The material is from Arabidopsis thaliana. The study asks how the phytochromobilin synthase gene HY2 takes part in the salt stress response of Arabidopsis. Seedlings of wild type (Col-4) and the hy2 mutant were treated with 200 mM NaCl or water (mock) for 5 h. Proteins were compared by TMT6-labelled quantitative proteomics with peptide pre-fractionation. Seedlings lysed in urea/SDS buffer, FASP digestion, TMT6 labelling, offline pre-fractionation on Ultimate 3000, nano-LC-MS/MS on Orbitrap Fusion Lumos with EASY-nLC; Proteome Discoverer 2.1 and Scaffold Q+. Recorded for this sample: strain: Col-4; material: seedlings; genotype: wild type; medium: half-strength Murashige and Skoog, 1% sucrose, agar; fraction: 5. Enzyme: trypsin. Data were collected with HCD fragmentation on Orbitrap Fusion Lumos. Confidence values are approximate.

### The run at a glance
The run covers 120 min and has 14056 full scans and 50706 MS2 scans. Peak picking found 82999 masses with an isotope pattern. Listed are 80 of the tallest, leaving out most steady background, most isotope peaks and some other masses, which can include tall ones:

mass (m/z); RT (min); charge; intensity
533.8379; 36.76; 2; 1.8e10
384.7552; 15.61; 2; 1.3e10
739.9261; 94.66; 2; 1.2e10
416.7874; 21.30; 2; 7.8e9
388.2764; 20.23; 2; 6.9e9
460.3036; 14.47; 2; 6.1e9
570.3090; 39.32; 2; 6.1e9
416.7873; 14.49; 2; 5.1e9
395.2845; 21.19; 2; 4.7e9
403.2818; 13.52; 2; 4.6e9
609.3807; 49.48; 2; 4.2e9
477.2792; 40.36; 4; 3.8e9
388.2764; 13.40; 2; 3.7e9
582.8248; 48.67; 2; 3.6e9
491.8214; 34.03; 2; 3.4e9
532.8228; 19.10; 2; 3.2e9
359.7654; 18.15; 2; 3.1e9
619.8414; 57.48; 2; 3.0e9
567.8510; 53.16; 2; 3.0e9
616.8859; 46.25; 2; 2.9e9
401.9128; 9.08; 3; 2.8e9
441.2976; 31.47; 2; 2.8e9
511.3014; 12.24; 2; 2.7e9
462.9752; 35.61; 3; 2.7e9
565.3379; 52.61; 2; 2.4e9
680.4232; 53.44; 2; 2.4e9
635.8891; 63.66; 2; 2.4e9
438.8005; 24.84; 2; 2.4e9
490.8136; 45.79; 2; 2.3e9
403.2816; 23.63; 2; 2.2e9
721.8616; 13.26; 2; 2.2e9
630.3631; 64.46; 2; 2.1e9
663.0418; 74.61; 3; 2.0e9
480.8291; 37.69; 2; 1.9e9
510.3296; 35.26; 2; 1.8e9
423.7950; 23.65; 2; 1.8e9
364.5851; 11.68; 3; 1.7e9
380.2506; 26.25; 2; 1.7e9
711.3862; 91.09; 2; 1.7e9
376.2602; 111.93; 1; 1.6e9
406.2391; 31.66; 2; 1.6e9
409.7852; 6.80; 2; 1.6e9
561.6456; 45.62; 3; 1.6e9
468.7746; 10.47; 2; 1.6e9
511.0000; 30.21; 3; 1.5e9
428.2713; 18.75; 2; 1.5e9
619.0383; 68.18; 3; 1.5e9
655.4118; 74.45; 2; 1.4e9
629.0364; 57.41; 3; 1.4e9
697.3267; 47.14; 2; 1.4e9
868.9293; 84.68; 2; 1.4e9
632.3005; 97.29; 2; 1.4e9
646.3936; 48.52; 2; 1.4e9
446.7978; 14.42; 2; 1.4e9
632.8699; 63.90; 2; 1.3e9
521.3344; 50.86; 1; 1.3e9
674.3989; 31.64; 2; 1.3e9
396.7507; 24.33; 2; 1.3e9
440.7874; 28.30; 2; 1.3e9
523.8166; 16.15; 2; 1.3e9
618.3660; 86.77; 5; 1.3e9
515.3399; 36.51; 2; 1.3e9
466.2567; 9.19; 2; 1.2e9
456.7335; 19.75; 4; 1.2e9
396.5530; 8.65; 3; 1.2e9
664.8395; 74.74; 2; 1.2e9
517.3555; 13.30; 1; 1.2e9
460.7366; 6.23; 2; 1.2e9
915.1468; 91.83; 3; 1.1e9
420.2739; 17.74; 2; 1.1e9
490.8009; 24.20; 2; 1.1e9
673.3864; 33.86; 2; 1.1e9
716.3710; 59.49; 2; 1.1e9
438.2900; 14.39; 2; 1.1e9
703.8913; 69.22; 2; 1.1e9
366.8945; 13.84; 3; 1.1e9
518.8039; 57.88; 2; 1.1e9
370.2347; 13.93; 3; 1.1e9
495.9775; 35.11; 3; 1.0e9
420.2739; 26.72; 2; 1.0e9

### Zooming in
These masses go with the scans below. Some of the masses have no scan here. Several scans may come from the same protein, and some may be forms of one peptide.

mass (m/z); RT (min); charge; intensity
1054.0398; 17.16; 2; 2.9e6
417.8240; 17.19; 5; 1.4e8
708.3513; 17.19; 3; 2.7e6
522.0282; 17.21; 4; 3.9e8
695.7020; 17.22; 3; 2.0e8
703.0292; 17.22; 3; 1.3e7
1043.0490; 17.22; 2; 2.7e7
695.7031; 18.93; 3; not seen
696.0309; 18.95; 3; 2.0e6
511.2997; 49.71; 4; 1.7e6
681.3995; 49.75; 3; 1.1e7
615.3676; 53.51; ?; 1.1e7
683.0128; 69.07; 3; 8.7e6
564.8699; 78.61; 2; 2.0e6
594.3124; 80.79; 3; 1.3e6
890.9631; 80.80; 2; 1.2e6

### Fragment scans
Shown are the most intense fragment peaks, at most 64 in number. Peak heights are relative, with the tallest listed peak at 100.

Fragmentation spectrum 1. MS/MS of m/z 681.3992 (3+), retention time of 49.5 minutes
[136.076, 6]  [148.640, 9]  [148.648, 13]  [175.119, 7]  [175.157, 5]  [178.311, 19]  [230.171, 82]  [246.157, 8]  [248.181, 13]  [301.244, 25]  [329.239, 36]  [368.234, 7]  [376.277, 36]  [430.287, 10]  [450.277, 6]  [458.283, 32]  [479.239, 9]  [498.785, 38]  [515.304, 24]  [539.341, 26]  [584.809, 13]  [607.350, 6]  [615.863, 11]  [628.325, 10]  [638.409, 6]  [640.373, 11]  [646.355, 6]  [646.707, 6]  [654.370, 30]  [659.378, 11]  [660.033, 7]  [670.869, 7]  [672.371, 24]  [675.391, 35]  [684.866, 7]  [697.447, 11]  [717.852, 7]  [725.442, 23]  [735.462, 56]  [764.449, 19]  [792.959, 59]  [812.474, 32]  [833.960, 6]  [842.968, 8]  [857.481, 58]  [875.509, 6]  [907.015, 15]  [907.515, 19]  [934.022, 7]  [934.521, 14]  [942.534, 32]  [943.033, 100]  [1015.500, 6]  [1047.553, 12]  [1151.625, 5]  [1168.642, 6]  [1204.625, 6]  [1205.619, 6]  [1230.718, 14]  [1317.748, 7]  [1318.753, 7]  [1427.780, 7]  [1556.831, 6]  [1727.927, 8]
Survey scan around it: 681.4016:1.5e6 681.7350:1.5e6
Top candidate: (tmt)-VEGPISPAGNRPVYK(tmt)
Est. probability: 99%
Fragment annotation: 376.277 y1+, 539.341 y2+, 638.409 y3+, 735.462 y4+, 368.234 y4++, 1230.718 y9+, 615.863 y9++, 1317.748 y10+, 659.378 y10++, 764.449 y12++, 792.959 y13++, 857.481 y14++, 329.239 b1+, 458.283 b2+, 515.304 b3+, 725.442 b5+, 812.474 b6+, 1151.625 b10+, 654.370 b11++, 833.960 b14++, 607.350 y9-NH3++, 301.244 a1+, 430.287 a2+, 697.447 a5+, 675.391 precursor-H2O+++, 136.076 imm(Y), 230.171 intact tag, 1318.753 y10+ isotope

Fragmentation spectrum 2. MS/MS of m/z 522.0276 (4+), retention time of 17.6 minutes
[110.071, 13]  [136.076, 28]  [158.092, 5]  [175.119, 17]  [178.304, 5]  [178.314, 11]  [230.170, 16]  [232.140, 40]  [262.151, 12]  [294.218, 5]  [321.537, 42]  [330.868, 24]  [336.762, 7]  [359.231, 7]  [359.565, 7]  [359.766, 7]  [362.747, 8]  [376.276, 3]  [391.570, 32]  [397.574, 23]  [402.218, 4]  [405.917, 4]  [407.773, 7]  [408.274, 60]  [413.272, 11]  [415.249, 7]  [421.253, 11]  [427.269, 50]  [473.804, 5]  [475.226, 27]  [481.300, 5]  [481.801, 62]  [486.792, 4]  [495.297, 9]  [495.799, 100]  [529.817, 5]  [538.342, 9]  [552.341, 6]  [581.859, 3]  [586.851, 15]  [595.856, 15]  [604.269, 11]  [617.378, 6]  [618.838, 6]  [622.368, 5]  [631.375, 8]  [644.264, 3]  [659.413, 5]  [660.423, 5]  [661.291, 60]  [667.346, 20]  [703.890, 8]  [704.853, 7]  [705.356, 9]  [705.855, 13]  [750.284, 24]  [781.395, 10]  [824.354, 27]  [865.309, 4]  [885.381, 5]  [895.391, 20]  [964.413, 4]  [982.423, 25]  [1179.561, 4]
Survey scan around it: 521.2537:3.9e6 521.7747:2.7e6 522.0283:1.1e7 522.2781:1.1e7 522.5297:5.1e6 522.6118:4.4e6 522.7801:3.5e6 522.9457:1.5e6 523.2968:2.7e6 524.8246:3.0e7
Top candidate: (tmt)-HK(tmt)EHISAYGEGNER
Est. probability: 99%
Fragment annotation: 175.119 y1+, 475.226 y4+, 604.269 y5+, 661.291 y6+, 824.354 y7+, 895.391 y8+, 982.423 y9+, 362.747 b2++, 427.269 b3++, 495.799 b4++, 330.868 b4+++, 552.341 b5++, 595.856 b6++, 397.574 b6+++, 631.375 b7++, 421.253 b7+++, 158.092 y1-NH3+, 644.264 y6-NH3+, 964.413 y9-H2O+, 486.792 b4-H2O++, 586.851 b6-H2O++, 622.368 b7-H2O++, 110.071 imm(H), 136.076 imm(Y), 230.170 intact tag

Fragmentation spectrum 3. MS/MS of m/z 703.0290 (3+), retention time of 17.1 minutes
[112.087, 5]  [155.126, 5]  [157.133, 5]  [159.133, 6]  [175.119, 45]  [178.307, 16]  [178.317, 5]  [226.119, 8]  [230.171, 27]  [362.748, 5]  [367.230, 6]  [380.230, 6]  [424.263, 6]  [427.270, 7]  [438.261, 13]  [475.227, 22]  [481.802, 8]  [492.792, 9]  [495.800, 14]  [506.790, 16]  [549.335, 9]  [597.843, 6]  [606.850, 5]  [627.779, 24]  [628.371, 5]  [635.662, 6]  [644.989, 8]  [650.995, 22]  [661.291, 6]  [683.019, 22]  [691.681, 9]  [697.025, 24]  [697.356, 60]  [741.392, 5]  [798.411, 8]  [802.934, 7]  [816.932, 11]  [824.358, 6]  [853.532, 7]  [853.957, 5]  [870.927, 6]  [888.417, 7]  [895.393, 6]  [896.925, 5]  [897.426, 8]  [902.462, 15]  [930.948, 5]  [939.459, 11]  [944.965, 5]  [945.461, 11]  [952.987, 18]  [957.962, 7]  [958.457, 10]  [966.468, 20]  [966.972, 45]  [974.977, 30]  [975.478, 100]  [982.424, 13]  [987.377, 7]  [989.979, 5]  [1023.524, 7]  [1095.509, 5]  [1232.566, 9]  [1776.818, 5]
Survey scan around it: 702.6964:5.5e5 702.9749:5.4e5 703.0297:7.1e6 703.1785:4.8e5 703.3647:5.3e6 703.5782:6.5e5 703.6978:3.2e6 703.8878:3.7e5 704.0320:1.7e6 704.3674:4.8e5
Relative to scan 2, the neutral mass is about 21.98 Da heavier. The peaks in common include scan 2's b2++, y1+, y4+, y6+, y7+, y8+ and y9+. Shifted by that mass, divided by the ion's charge: that scan's b3++ to 438.261, b4++ to 506.790, b6++ to 606.850.
Top candidate: (tmt)-HK(tmt)EHISAYGEGNER with a sodium ion in place of a proton (+21.982 Da) (unlocalised)
Est. probability: 90%
Fragment annotation: 175.119 y1+, 475.227 y4+, 661.291 y6+, 824.358 y7+, 895.393 y8+, 982.424 y9+, 1095.509 y10+, 1232.566 y11+, 870.927 y13++, 367.230 b1+, 362.748 b2++, 438.261 b3++, 506.790 b4++, 606.850 b6++, 816.932 b10++, 902.462 b12++, 597.843 b6-H2O++, 697.025 precursor-H2O+++, 697.356 precursor-NH3+++, 112.087 imm(R-NH3), 230.171 intact tag

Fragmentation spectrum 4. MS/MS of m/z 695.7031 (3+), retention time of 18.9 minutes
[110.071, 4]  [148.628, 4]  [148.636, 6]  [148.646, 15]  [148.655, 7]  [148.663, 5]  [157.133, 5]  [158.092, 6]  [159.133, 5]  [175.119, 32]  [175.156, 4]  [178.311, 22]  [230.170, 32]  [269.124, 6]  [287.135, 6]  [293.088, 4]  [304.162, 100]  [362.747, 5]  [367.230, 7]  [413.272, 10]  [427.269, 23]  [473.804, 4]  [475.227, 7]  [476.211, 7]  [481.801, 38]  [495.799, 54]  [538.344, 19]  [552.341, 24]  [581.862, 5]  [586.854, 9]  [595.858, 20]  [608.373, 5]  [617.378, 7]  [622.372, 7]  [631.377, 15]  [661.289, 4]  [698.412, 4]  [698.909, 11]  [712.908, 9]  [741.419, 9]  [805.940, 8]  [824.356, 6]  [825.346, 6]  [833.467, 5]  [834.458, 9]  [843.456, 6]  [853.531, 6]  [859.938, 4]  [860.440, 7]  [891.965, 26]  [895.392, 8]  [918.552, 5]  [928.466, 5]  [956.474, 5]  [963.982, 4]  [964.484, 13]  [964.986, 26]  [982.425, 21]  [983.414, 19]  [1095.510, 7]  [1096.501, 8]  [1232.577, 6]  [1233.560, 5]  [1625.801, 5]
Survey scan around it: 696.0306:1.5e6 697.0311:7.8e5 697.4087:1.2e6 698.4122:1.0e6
Same neutral mass as scan 2, at another charge. The peaks in common include that scan's b6++, b7++, y1+, y4+, y6+, y7+, y8+ and y9+.
Top candidate: (tmt)-HK(tmt)EHISAYGEGNER
Est. probability: 99%
Fragment annotation: 175.119 y1+, 304.162 y2+, 475.227 y4+, 661.289 y6+, 824.356 y7+, 895.392 y8+, 982.425 y9+, 1095.510 y10+, 1232.577 y11+, 859.938 y13++, 367.230 b1+, 362.747 b2++, 853.531 b3+, 427.269 b3++, 495.799 b4++, 552.341 b5++, 595.858 b6++, 631.377 b7++, 712.908 b8++, 741.419 b9++, 805.940 b10++, 834.458 b11++, 158.092 y1-NH3+, 287.135 y2-NH3+, 586.854 b6-H2O++, 622.372 b7-H2O++, 110.071 imm(H), 230.170 intact tag, 860.440 y13++ isotope

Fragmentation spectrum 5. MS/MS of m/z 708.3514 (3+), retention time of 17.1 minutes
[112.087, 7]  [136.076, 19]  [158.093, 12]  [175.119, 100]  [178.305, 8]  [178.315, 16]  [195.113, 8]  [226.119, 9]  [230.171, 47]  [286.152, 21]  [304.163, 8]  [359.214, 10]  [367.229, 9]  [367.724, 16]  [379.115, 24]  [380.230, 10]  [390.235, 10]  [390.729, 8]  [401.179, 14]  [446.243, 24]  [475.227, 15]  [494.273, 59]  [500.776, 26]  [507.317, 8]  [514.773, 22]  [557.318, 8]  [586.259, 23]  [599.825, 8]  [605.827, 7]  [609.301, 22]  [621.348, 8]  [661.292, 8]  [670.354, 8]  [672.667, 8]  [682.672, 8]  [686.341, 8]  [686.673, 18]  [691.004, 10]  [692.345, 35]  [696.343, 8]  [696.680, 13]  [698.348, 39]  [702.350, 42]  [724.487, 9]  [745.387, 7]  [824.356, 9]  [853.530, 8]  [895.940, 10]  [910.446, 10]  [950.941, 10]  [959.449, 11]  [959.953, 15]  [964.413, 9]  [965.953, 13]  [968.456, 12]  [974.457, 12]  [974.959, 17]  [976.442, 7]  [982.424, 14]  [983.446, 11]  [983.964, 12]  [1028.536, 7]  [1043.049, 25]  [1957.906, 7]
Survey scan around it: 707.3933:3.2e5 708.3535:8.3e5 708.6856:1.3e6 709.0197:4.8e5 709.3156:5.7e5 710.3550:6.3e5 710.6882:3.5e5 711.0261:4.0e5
Relative to scan 4, the neutral mass is about 37.94 Da heavier. The peaks in common include scan 4's b1+, y1+, y2+, y4+, y6+, y7+ and y9+. Moved by the same mass, divided by the ion's charge: scan 4's b3++ to 446.243, b4++ to 514.773.
Top candidate: (tmt)-HK(tmt)EHISAYGEGNER with a calcium ion in place of two protons (+37.947 Da) (unlocalised)
Est. probability: 90%
Fragment annotation: 175.119 y1+, 304.163 y2+, 475.227 y4+, 661.292 y6+, 824.356 y7+, 982.424 y9+, 367.229 b1+, 724.487 b2+, 446.243 b3++, 1028.536 b4+, 514.773 b4++, 910.446 b12++, 974.959 b13++, 158.093 y1-NH3+, 286.152 y2-H2O+, 401.179 y3-NH3+, 586.259 y5-H2O+, 964.413 y9-H2O+, 605.827 b6-H2O++, 965.953 b13-H2O++, 702.350 precursor-H2O+++, 112.087 imm(R-NH3), 136.076 imm(Y), 230.171 intact tag

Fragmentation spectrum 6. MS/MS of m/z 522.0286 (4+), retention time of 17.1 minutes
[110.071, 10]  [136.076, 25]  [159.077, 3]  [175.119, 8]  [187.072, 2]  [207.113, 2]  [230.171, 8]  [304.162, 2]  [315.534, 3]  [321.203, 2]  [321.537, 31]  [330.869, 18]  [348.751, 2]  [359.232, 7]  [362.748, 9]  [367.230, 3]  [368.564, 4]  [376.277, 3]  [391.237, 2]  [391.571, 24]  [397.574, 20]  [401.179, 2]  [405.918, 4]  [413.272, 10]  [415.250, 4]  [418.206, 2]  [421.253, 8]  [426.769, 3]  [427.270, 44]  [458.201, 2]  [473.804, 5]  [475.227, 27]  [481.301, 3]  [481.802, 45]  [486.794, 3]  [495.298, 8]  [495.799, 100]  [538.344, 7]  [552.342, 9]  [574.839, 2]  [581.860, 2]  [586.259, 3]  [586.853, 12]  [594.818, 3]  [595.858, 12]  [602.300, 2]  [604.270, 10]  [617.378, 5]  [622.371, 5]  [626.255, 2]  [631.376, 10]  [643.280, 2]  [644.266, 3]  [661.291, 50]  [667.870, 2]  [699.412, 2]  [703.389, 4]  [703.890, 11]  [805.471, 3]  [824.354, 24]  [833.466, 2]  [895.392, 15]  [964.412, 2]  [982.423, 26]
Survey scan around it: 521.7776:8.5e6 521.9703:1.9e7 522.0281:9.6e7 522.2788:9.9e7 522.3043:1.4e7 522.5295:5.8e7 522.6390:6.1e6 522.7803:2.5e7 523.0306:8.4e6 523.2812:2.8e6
Same neutral mass as scan 4, in a different charge state, but 2 min earlier. Shared peaks include scan 4's b7++, y1+, y2+, y4+, y6+, y7+, y8+ and y9+.
Top candidate: (tmt)-HK(tmt)EHISAYGEGNER
Est. probability: 99%
Fragment annotation: 175.119 y1+, 304.162 y2+, 418.206 y3+, 475.227 y4+, 604.270 y5+, 661.291 y6+, 824.354 y7+, 895.392 y8+, 982.423 y9+, 367.230 b1+, 362.748 b2++, 427.270 b3++, 495.799 b4++, 330.869 b4+++, 552.342 b5++, 368.564 b5+++, 595.858 b6++, 397.574 b6+++, 631.376 b7++, 421.253 b7+++, 401.179 y3-NH3+, 458.201 y4-NH3+, 586.259 y5-H2O+, 643.280 y6-H2O+, 644.266 y6-NH3+, 964.412 y9-H2O+, 486.794 b4-H2O++, 586.853 b6-H2O++, 622.371 b7-H2O++, 159.077 internal SA, 187.072 internal GE, 110.071 imm(H), 136.076 imm(Y), 230.171 intact tag

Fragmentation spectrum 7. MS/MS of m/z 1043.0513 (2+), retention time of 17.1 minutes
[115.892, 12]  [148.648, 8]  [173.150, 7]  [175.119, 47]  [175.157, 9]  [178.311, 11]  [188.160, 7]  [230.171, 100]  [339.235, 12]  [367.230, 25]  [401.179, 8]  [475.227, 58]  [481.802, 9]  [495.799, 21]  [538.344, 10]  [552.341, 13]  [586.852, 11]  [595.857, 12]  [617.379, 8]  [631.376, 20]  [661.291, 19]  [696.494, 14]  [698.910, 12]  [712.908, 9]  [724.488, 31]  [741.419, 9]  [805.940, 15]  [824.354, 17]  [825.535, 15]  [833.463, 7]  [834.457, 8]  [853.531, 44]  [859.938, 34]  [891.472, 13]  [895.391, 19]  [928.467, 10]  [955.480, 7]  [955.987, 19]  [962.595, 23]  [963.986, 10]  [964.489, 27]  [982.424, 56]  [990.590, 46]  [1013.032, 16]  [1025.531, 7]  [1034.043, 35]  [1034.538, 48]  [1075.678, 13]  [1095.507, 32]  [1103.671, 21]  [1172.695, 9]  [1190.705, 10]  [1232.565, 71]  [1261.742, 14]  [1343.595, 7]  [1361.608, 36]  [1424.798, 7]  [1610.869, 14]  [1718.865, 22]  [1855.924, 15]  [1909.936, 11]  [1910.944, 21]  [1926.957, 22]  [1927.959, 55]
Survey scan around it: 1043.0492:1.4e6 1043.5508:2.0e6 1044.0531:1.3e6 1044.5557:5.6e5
Same neutral mass as scan 4, at another charge, but 2 min earlier. The peaks in common include that scan's y4+, y6+, y7+, y8+, y9+, y10+, y11+ and y13++.
Top candidate: (tmt)-HK(tmt)EHISAYGEGNER
Est. probability: 99%
Fragment annotation: 175.119 y1+, 475.227 y4+, 661.291 y6+, 824.354 y7+, 895.391 y8+, 982.424 y9+, 1095.507 y10+, 1232.565 y11+, 1361.608 y12+, 1718.865 y13+, 859.938 y13++, 367.230 b1+, 724.488 b2+, 853.531 b3+, 990.590 b4+, 1103.671 b5+, 1190.705 b6+, 1261.742 b7+, 631.376 b7++, 1424.798 b8+, 712.908 b8++, 741.419 b9++, 1610.869 b10+, 805.940 b10++, 834.457 b11++, 891.472 b12++, 955.987 b13++, 401.179 y3-NH3+, 1343.595 y12-H2O+, 1172.695 b6-H2O+, 339.235 a1+, 696.494 a2+, 825.535 a3+, 962.595 a4+, 1075.678 a5+, 1034.043 precursor-H2O++, 1034.538 precursor-NH3++, 230.171 intact tag

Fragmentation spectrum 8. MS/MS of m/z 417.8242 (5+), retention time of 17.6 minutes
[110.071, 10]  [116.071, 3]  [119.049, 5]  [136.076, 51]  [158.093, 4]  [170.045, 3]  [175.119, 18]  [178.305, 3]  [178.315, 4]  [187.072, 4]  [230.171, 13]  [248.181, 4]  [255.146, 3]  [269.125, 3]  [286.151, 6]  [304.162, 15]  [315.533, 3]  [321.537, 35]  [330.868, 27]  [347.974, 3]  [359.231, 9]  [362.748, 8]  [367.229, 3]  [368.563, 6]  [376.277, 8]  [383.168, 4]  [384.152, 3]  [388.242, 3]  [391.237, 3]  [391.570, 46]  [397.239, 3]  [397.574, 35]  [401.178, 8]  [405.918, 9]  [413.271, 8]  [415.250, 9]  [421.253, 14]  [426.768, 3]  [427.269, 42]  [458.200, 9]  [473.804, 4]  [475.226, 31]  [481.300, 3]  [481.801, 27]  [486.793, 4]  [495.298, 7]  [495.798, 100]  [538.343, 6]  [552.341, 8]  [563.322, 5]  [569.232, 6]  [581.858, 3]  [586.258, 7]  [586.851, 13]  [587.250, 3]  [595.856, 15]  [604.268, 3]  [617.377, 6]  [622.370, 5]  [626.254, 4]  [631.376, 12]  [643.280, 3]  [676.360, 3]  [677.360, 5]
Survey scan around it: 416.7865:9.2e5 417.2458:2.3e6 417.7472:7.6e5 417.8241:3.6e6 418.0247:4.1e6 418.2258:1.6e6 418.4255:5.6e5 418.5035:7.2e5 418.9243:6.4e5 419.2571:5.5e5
Same neutral mass as scan 6, in a different charge state and at about the same time. Shared peaks include scan 6's b6++, b6+++, b7++, b7+++, y1+, y2+, y4+ and y5+.
Top candidate: (tmt)-HK(tmt)EHISAYGEGNER
Est. probability: 99%
Fragment annotation: 175.119 y1+, 304.162 y2+, 475.226 y4+, 604.268 y5+, 367.229 b1+, 362.748 b2++, 427.269 b3++, 495.798 b4++, 330.868 b4+++, 552.341 b5++, 368.563 b5+++, 595.856 b6++, 397.574 b6+++, 631.376 b7++, 421.253 b7+++, 158.093 y1-NH3+, 286.151 y2-H2O+, 401.178 y3-NH3+, 458.200 y4-NH3+, 586.258 y5-H2O+, 643.280 y6-H2O+, 486.793 b4-H2O++, 586.851 b6-H2O++, 622.370 b7-H2O++, 187.072 internal GE, 110.071 imm(H), 136.076 imm(Y), 230.171 intact tag

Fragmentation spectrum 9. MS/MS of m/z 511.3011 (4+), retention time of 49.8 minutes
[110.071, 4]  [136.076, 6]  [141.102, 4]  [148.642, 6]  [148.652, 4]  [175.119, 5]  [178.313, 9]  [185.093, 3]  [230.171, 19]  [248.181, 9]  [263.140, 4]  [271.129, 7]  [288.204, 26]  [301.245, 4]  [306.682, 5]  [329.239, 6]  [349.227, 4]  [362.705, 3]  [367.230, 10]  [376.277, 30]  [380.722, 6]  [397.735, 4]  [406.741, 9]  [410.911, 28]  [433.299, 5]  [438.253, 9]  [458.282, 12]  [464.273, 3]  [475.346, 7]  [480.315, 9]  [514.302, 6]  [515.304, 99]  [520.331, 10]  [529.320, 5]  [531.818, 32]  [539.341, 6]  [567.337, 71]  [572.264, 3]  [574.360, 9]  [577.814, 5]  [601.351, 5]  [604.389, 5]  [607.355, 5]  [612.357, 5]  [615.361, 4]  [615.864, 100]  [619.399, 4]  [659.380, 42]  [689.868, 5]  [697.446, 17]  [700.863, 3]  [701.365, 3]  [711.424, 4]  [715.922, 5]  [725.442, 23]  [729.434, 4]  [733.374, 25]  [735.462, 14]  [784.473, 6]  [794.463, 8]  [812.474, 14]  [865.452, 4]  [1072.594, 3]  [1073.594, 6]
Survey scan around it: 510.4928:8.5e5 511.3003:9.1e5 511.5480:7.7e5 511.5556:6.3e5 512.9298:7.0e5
The same neutral mass as scan 1, at another charge and at about the same time. Shared peaks include that scan's b3+, b5+, b6+, y1+, y2+, y4+, y9++ and y10++.
Top candidate: (tmt)-VEGPISPAGNRPVYK(tmt)
Est. probability: 99%
Fragment annotation: 376.277 y1+, 539.341 y2+, 735.462 y4+, 531.818 y7++, 567.337 y8++, 615.864 y9++, 410.911 y9+++, 659.380 y10++, 715.922 y11++, 329.239 b1+, 458.282 b2+, 515.304 b3+, 612.357 b4+, 725.442 b5+, 812.474 b6+, 607.355 y9-NH3++, 794.463 b6-H2O+, 301.245 a1+, 697.446 a5+, 185.093 internal SP, 263.140 internal VY, 136.076 imm(Y), 230.171 intact tag

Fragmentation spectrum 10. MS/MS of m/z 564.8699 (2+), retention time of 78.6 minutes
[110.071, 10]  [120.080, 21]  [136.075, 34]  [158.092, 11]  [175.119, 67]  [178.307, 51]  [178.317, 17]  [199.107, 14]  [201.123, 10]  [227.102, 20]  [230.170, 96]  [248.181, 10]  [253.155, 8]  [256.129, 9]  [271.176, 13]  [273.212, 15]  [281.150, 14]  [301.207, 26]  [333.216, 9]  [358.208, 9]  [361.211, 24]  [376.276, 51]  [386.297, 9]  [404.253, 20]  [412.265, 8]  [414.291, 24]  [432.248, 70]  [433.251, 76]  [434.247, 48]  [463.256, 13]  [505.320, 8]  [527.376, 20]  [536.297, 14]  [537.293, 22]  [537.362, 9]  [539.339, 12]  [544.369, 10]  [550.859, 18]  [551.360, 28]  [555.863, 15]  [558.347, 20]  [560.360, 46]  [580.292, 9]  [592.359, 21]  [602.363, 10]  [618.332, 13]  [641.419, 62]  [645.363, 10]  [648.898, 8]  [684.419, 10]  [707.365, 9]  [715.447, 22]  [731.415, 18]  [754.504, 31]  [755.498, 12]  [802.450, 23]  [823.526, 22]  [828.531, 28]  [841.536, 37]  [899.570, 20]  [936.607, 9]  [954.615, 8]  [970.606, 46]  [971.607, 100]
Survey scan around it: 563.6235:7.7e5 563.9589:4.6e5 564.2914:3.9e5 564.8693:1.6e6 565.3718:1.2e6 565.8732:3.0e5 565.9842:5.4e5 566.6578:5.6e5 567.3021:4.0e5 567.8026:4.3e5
Top candidate: (tmt)-AILNLSLR
Est. probability: 99%
Fragment annotation: 175.119 y1+, 602.363 y5+, 715.447 y6+, 828.531 y7+, 301.207 b1+, 414.291 b2+, 527.376 b3+, 641.419 b4+, 754.504 b5+, 841.536 b6+, 954.615 b7+, 158.092 y1-NH3+, 271.176 y2-NH3+, 358.208 y3-NH3+, 823.526 b6-H2O+, 936.607 b7-H2O+, 273.212 a1+, 386.297 a2+, 555.863 precursor-H2O++, 230.170 intact tag

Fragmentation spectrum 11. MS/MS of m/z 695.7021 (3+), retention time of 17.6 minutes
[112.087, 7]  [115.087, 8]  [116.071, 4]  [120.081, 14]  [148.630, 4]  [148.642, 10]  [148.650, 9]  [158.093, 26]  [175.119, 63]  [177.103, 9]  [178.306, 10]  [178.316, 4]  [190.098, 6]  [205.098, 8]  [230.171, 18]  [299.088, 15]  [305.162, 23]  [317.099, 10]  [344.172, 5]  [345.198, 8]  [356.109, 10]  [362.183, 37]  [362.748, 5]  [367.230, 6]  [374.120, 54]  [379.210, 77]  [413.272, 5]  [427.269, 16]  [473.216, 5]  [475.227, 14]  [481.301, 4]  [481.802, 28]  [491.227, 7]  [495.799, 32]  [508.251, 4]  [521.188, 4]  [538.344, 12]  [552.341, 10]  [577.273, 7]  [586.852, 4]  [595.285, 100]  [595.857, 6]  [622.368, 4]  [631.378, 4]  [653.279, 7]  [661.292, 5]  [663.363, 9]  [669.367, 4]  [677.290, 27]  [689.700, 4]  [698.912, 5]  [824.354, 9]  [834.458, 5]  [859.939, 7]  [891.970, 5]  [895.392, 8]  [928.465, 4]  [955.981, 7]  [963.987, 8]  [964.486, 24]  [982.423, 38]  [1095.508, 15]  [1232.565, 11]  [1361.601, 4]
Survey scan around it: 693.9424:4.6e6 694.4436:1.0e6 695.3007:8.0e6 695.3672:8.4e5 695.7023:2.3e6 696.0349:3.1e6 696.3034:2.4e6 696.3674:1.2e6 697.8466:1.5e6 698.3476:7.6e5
The same neutral mass as scan 8, in a different charge state and at about the same time. The peaks in common include scan 8's b2++, b3++, b4++, b5++, b6++, b7++, y1+ and y4+.
Top candidate: (tmt)-HK(tmt)EHISAYGEGNER
Est. probability: 99%
Fragment annotation: 175.119 y1+, 475.227 y4+, 661.292 y6+, 824.354 y7+, 895.392 y8+, 982.423 y9+, 1095.508 y10+, 1232.565 y11+, 1361.601 y12+, 859.939 y13++, 367.230 b1+, 362.748 b2++, 427.269 b3++, 495.799 b4++, 552.341 b5++, 595.857 b6++, 631.378 b7++, 834.458 b11++, 158.093 y1-NH3+, 586.852 b6-H2O++, 622.368 b7-H2O++, 689.700 precursor-H2O+++, 112.087 imm(R-NH3), 230.171 intact tag

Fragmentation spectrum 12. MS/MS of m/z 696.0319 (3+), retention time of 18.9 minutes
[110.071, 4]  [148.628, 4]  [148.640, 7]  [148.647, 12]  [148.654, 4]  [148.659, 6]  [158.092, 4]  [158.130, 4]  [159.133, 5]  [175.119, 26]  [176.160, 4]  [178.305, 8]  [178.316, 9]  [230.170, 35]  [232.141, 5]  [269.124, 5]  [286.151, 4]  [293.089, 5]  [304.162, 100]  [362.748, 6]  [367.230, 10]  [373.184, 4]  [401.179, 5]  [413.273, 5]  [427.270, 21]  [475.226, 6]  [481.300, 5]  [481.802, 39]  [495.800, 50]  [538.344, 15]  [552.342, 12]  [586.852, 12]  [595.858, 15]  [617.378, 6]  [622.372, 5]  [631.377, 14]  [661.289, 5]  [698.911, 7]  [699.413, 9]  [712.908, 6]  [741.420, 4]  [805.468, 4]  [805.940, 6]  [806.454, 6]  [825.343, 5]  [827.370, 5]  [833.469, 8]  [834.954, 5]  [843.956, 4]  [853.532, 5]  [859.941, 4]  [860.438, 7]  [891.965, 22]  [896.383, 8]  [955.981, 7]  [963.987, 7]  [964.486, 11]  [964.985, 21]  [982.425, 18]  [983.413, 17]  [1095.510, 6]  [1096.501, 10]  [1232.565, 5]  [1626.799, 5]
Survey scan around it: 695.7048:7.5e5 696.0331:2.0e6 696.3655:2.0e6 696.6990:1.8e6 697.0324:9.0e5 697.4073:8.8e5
Relative to scan 7, this peptide measures about 0.99 Da heavier. Shared peaks include scan 7's b1+, b3+, b7++, b8++, b9++, b10++ and y1+. Moved by the same mass, divided by the ion's charge: that scan's b12++ to 891.965, y7+ to 825.343, y8+ to 896.383, y9+ to 983.413, y10+ to 1096.501.
Top candidate: (tmt)-HK(tmt)EHISAYGEGN(deam)ER
Est. probability: 95%
Fragment annotation: 175.119 y1+, 304.162 y2+, 825.343 y7+, 896.383 y8+, 983.413 y9+, 1096.501 y10+, 860.438 y13++, 367.230 b1+, 362.748 b2++, 853.532 b3+, 427.270 b3++, 495.800 b4++, 552.342 b5++, 595.858 b6++, 631.377 b7++, 712.908 b8++, 741.420 b9++, 805.940 b10++, 891.965 b12++, 158.092 y1-NH3+, 286.151 y2-H2O+, 401.179 y3-H2O+, 586.852 b6-H2O++, 622.372 b7-H2O++, 110.071 imm(H), 230.170 intact tag

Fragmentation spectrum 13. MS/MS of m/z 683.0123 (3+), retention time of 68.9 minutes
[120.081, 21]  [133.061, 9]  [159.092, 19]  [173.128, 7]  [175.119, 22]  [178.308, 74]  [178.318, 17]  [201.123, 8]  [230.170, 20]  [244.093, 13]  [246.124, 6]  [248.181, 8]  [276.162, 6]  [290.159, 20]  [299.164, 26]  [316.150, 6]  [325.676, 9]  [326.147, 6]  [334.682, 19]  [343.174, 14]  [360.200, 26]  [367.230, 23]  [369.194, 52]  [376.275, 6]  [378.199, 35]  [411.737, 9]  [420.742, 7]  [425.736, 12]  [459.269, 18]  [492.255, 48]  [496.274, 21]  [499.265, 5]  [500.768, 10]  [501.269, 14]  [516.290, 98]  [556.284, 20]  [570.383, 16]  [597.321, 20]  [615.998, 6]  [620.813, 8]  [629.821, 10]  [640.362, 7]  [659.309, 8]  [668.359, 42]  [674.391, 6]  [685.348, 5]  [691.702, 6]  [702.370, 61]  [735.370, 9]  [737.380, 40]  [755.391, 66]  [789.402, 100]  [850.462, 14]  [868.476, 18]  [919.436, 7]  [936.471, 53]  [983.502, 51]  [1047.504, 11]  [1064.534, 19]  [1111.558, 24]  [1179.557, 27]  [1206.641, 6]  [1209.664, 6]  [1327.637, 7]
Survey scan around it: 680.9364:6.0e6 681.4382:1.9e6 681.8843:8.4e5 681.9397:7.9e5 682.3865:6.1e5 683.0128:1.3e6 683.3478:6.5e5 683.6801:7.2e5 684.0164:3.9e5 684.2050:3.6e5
Top candidate: (tmt)-HETASIDQFSWGVANR
Est. probability: 99%
Fragment annotation: 175.119 y1+, 360.200 y3+, 459.269 y4+, 516.290 y5+, 702.370 y6+, 789.402 y7+, 936.471 y8+, 1064.534 y9+, 1179.557 y10+, 367.230 b1+, 496.274 b2+, 597.321 b3+, 299.164 b3++, 668.359 b4+, 334.682 b4++, 755.391 b5+, 378.199 b5++, 868.476 b6+, 983.502 b7+, 492.255 b7++, 1111.558 b8+, 556.284 b8++, 629.821 b9++, 343.174 y3-NH3+, 499.265 y5-NH3+, 685.348 y6-NH3+, 1047.504 y9-NH3+, 290.159 b3-H2O++, 325.676 b4-H2O++, 737.380 b5-H2O+, 369.194 b5-H2O++, 850.462 b6-H2O+, 425.736 b6-H2O++, 620.813 b9-H2O++, 640.362 a4+, 173.128 internal SI-CO, 201.123 internal SI, 244.093 internal DQ, 316.150 internal SID, 120.081 imm(F), 159.092 imm(W), 230.170 intact tag

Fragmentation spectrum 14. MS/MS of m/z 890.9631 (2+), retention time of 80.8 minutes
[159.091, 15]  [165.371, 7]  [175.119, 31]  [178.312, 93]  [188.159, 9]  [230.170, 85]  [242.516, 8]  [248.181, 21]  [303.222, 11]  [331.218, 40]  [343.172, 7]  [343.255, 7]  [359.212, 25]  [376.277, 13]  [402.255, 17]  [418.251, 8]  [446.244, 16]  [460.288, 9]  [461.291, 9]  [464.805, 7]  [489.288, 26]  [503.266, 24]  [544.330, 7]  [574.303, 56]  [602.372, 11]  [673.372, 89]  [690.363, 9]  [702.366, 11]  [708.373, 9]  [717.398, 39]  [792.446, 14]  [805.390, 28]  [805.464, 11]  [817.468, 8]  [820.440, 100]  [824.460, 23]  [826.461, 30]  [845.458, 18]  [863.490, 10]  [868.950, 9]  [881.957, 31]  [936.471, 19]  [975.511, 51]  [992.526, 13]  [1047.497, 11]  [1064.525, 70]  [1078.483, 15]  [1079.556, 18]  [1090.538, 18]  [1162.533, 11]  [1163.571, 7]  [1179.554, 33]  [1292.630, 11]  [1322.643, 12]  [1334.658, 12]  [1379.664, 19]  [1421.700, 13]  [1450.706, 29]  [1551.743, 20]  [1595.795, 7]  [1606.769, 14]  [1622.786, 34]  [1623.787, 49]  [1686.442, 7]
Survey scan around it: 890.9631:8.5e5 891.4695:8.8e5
Relative to scan 13, this peptide measures about 266.10 Da lighter. Recurring here: scan 13's y1+, y6+, y8+, y9+ and y10+. Shifted by that mass: scan 13's b3+ to 331.218 (b1+ here), b4+ to 402.255 (b2+ here), b5+ to 489.288 (b3+ here), b6+ to 602.372 (b4+ here), b7+ to 717.398 (b5+ here).
Top candidate: (tmt)-TASIDQFSWGVANR
Est. probability: 99%
Fragment annotation: 175.119 y1+, 702.366 y6+, 936.471 y8+, 1064.525 y9+, 1179.554 y10+, 1292.630 y11+, 1379.664 y12+, 1450.706 y13+, 331.218 b1+, 402.255 b2+, 489.288 b3+, 602.372 b4+, 717.398 b5+, 845.458 b6+, 992.526 b7+, 1079.556 b8+, 1322.643 b10+, 343.172 y3-NH3+, 1047.497 y9-NH3+, 1162.533 y10-NH3+, 303.222 a1+, 461.291 a3+, 881.957 precursor-H2O++, 159.091 imm(W), 230.170 intact tag

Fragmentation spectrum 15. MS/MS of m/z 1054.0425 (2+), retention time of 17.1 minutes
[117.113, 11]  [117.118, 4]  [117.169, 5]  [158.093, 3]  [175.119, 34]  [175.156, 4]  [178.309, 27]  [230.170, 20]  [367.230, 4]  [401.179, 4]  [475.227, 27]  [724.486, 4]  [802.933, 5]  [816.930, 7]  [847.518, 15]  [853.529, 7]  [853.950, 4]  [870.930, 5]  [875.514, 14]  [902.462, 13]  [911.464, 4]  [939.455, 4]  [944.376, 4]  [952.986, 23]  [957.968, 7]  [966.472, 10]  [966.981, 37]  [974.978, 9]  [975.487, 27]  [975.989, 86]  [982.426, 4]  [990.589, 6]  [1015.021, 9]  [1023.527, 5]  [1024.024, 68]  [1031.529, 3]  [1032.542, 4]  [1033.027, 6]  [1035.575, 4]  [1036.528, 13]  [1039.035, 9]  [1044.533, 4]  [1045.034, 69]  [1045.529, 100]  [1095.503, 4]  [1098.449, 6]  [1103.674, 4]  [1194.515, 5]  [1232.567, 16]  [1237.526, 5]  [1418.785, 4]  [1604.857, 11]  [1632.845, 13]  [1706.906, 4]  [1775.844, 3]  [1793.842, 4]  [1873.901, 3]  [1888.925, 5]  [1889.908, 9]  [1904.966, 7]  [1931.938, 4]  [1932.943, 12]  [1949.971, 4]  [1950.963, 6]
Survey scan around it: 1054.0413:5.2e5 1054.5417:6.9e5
The same neutral mass as scan 3, in a different charge state and at about the same time. Shared peaks include scan 3's b10++, b12++, y1+, y4+, y9+, y10+, y11+ and y13++.
Top candidate: (tmt)-HK(tmt)EHISAYGEGNER with a sodium ion in place of a proton (+21.982 Da) (unlocalised)
Est. probability: 90%
Fragment annotation: 175.119 y1+, 475.227 y4+, 982.426 y9+, 1095.503 y10+, 1232.567 y11+, 870.930 y13++, 367.230 b1+, 724.486 b2+, 875.514 b3+, 1632.845 b10+, 816.930 b10++, 902.462 b12++, 1932.943 b13+, 966.981 b13++, 158.093 y1-NH3+, 401.179 y3-NH3+, 957.968 b13-H2O++, 847.518 a3+, 1604.857 a10+, 1904.966 a13+, 1045.034 precursor-H2O++, 1045.529 precursor-NH3++, 230.170 intact tag

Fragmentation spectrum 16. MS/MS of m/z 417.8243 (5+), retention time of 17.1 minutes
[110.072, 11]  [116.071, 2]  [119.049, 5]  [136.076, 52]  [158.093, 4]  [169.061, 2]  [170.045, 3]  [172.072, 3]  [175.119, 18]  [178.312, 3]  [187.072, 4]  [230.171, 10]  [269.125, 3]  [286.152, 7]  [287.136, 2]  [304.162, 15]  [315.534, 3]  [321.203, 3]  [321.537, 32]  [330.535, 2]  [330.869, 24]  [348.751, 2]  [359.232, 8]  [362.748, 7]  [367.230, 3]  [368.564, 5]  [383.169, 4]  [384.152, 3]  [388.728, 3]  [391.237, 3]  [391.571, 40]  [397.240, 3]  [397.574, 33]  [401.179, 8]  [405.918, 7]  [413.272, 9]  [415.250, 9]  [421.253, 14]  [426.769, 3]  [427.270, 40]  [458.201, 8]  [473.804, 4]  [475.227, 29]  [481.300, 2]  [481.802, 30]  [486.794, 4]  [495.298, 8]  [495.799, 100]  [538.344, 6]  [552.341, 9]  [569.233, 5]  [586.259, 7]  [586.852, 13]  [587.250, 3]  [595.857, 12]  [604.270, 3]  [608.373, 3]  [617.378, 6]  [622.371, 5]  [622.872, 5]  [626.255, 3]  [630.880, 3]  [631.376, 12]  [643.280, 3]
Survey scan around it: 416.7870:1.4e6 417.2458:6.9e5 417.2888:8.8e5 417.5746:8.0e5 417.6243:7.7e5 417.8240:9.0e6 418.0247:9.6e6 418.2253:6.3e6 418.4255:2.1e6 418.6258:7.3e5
Same neutral mass as scan 6, at another charge and at about the same time. The peaks in common include scan 6's b6++, b6+++, b7++, b7+++, y1+, y2+, y4+ and y5+.
Top candidate: (tmt)-HK(tmt)EHISAYGEGNER
Est. probability: 99%
Fragment annotation: 175.119 y1+, 304.162 y2+, 475.227 y4+, 604.270 y5+, 367.230 b1+, 362.748 b2++, 427.270 b3++, 495.799 b4++, 330.869 b4+++, 552.341 b5++, 368.564 b5+++, 595.857 b6++, 397.574 b6+++, 631.376 b7++, 421.253 b7+++, 158.093 y1-NH3+, 286.152 y2-H2O+, 287.136 y2-NH3+, 401.179 y3-NH3+, 458.201 y4-NH3+, 586.259 y5-H2O+, 643.280 y6-H2O+, 486.794 b4-H2O++, 586.852 b6-H2O++, 622.371 b7-H2O++, 169.061 internal GE-H2O, 172.072 internal GN, 187.072 internal GE, 110.072 imm(H), 136.076 imm(Y), 230.171 intact tag, 622.872 b7-H2O++ isotope

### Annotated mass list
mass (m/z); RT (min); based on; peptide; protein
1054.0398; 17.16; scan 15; (tmt)-HK(tmt)EHISAYGEGNER + a sodium ion in place of a proton (+21.982 Da) (site open); GLN2 (or a close relative)
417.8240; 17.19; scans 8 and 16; (tmt)-HK(tmt)EHISAYGEGNER; GLN2 (or a close relative)
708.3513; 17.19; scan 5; (tmt)-HK(tmt)EHISAYGEGNER with a calcium ion in place of two protons (+37.947 Da); the site is not settled; GLN2 (or a close relative)
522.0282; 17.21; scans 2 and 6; (tmt)-HK(tmt)EHISAYGEGNER; GLN2 (or a close relative)
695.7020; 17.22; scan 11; (tmt)-HK(tmt)EHISAYGEGNER; GLN2 (or a close relative)
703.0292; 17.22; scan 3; (tmt)-HK(tmt)EHISAYGEGNER with a sodium ion in place of a proton (+21.982 Da); the site is not settled; GLN2 (or a close relative)
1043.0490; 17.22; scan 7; (tmt)-HK(tmt)EHISAYGEGNER; GLN2 (or a close relative)
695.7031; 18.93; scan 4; (tmt)-HK(tmt)EHISAYGEGNER; GLN2 (or a close relative)
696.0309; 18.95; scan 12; (tmt)-HK(tmt)EHISAYGEGN(deam)ER; GLN2 (or a close relative)
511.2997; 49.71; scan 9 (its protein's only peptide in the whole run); (tmt)-VEGPISPAGNRPVYK(tmt); DWF5 (rests on one peptide)
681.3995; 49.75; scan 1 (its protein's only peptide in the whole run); (tmt)-VEGPISPAGNRPVYK(tmt); DWF5 (rests on one peptide)
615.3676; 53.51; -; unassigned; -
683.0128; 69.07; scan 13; (tmt)-HETASIDQFSWGVANR; GLN2
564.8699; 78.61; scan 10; (tmt)-AILNLSLR; GLN2
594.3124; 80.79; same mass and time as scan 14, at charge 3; (tmt)-TASIDQFSWGVANR; GLN2
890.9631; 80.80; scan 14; (tmt)-TASIDQFSWGVANR; GLN2

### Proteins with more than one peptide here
- Scans 2, 3, 4, 5, 6, 7, 8, 10, 11, 12, 13, 14, 15 and 16: 4 peptides of Glutamine synthetase, chloroplastic/mitochondrial (GLN2, Q43127). These scans cover residues 327-348 and 354-369 of its 430 residues. 1 of the peptides could also come from a close relative.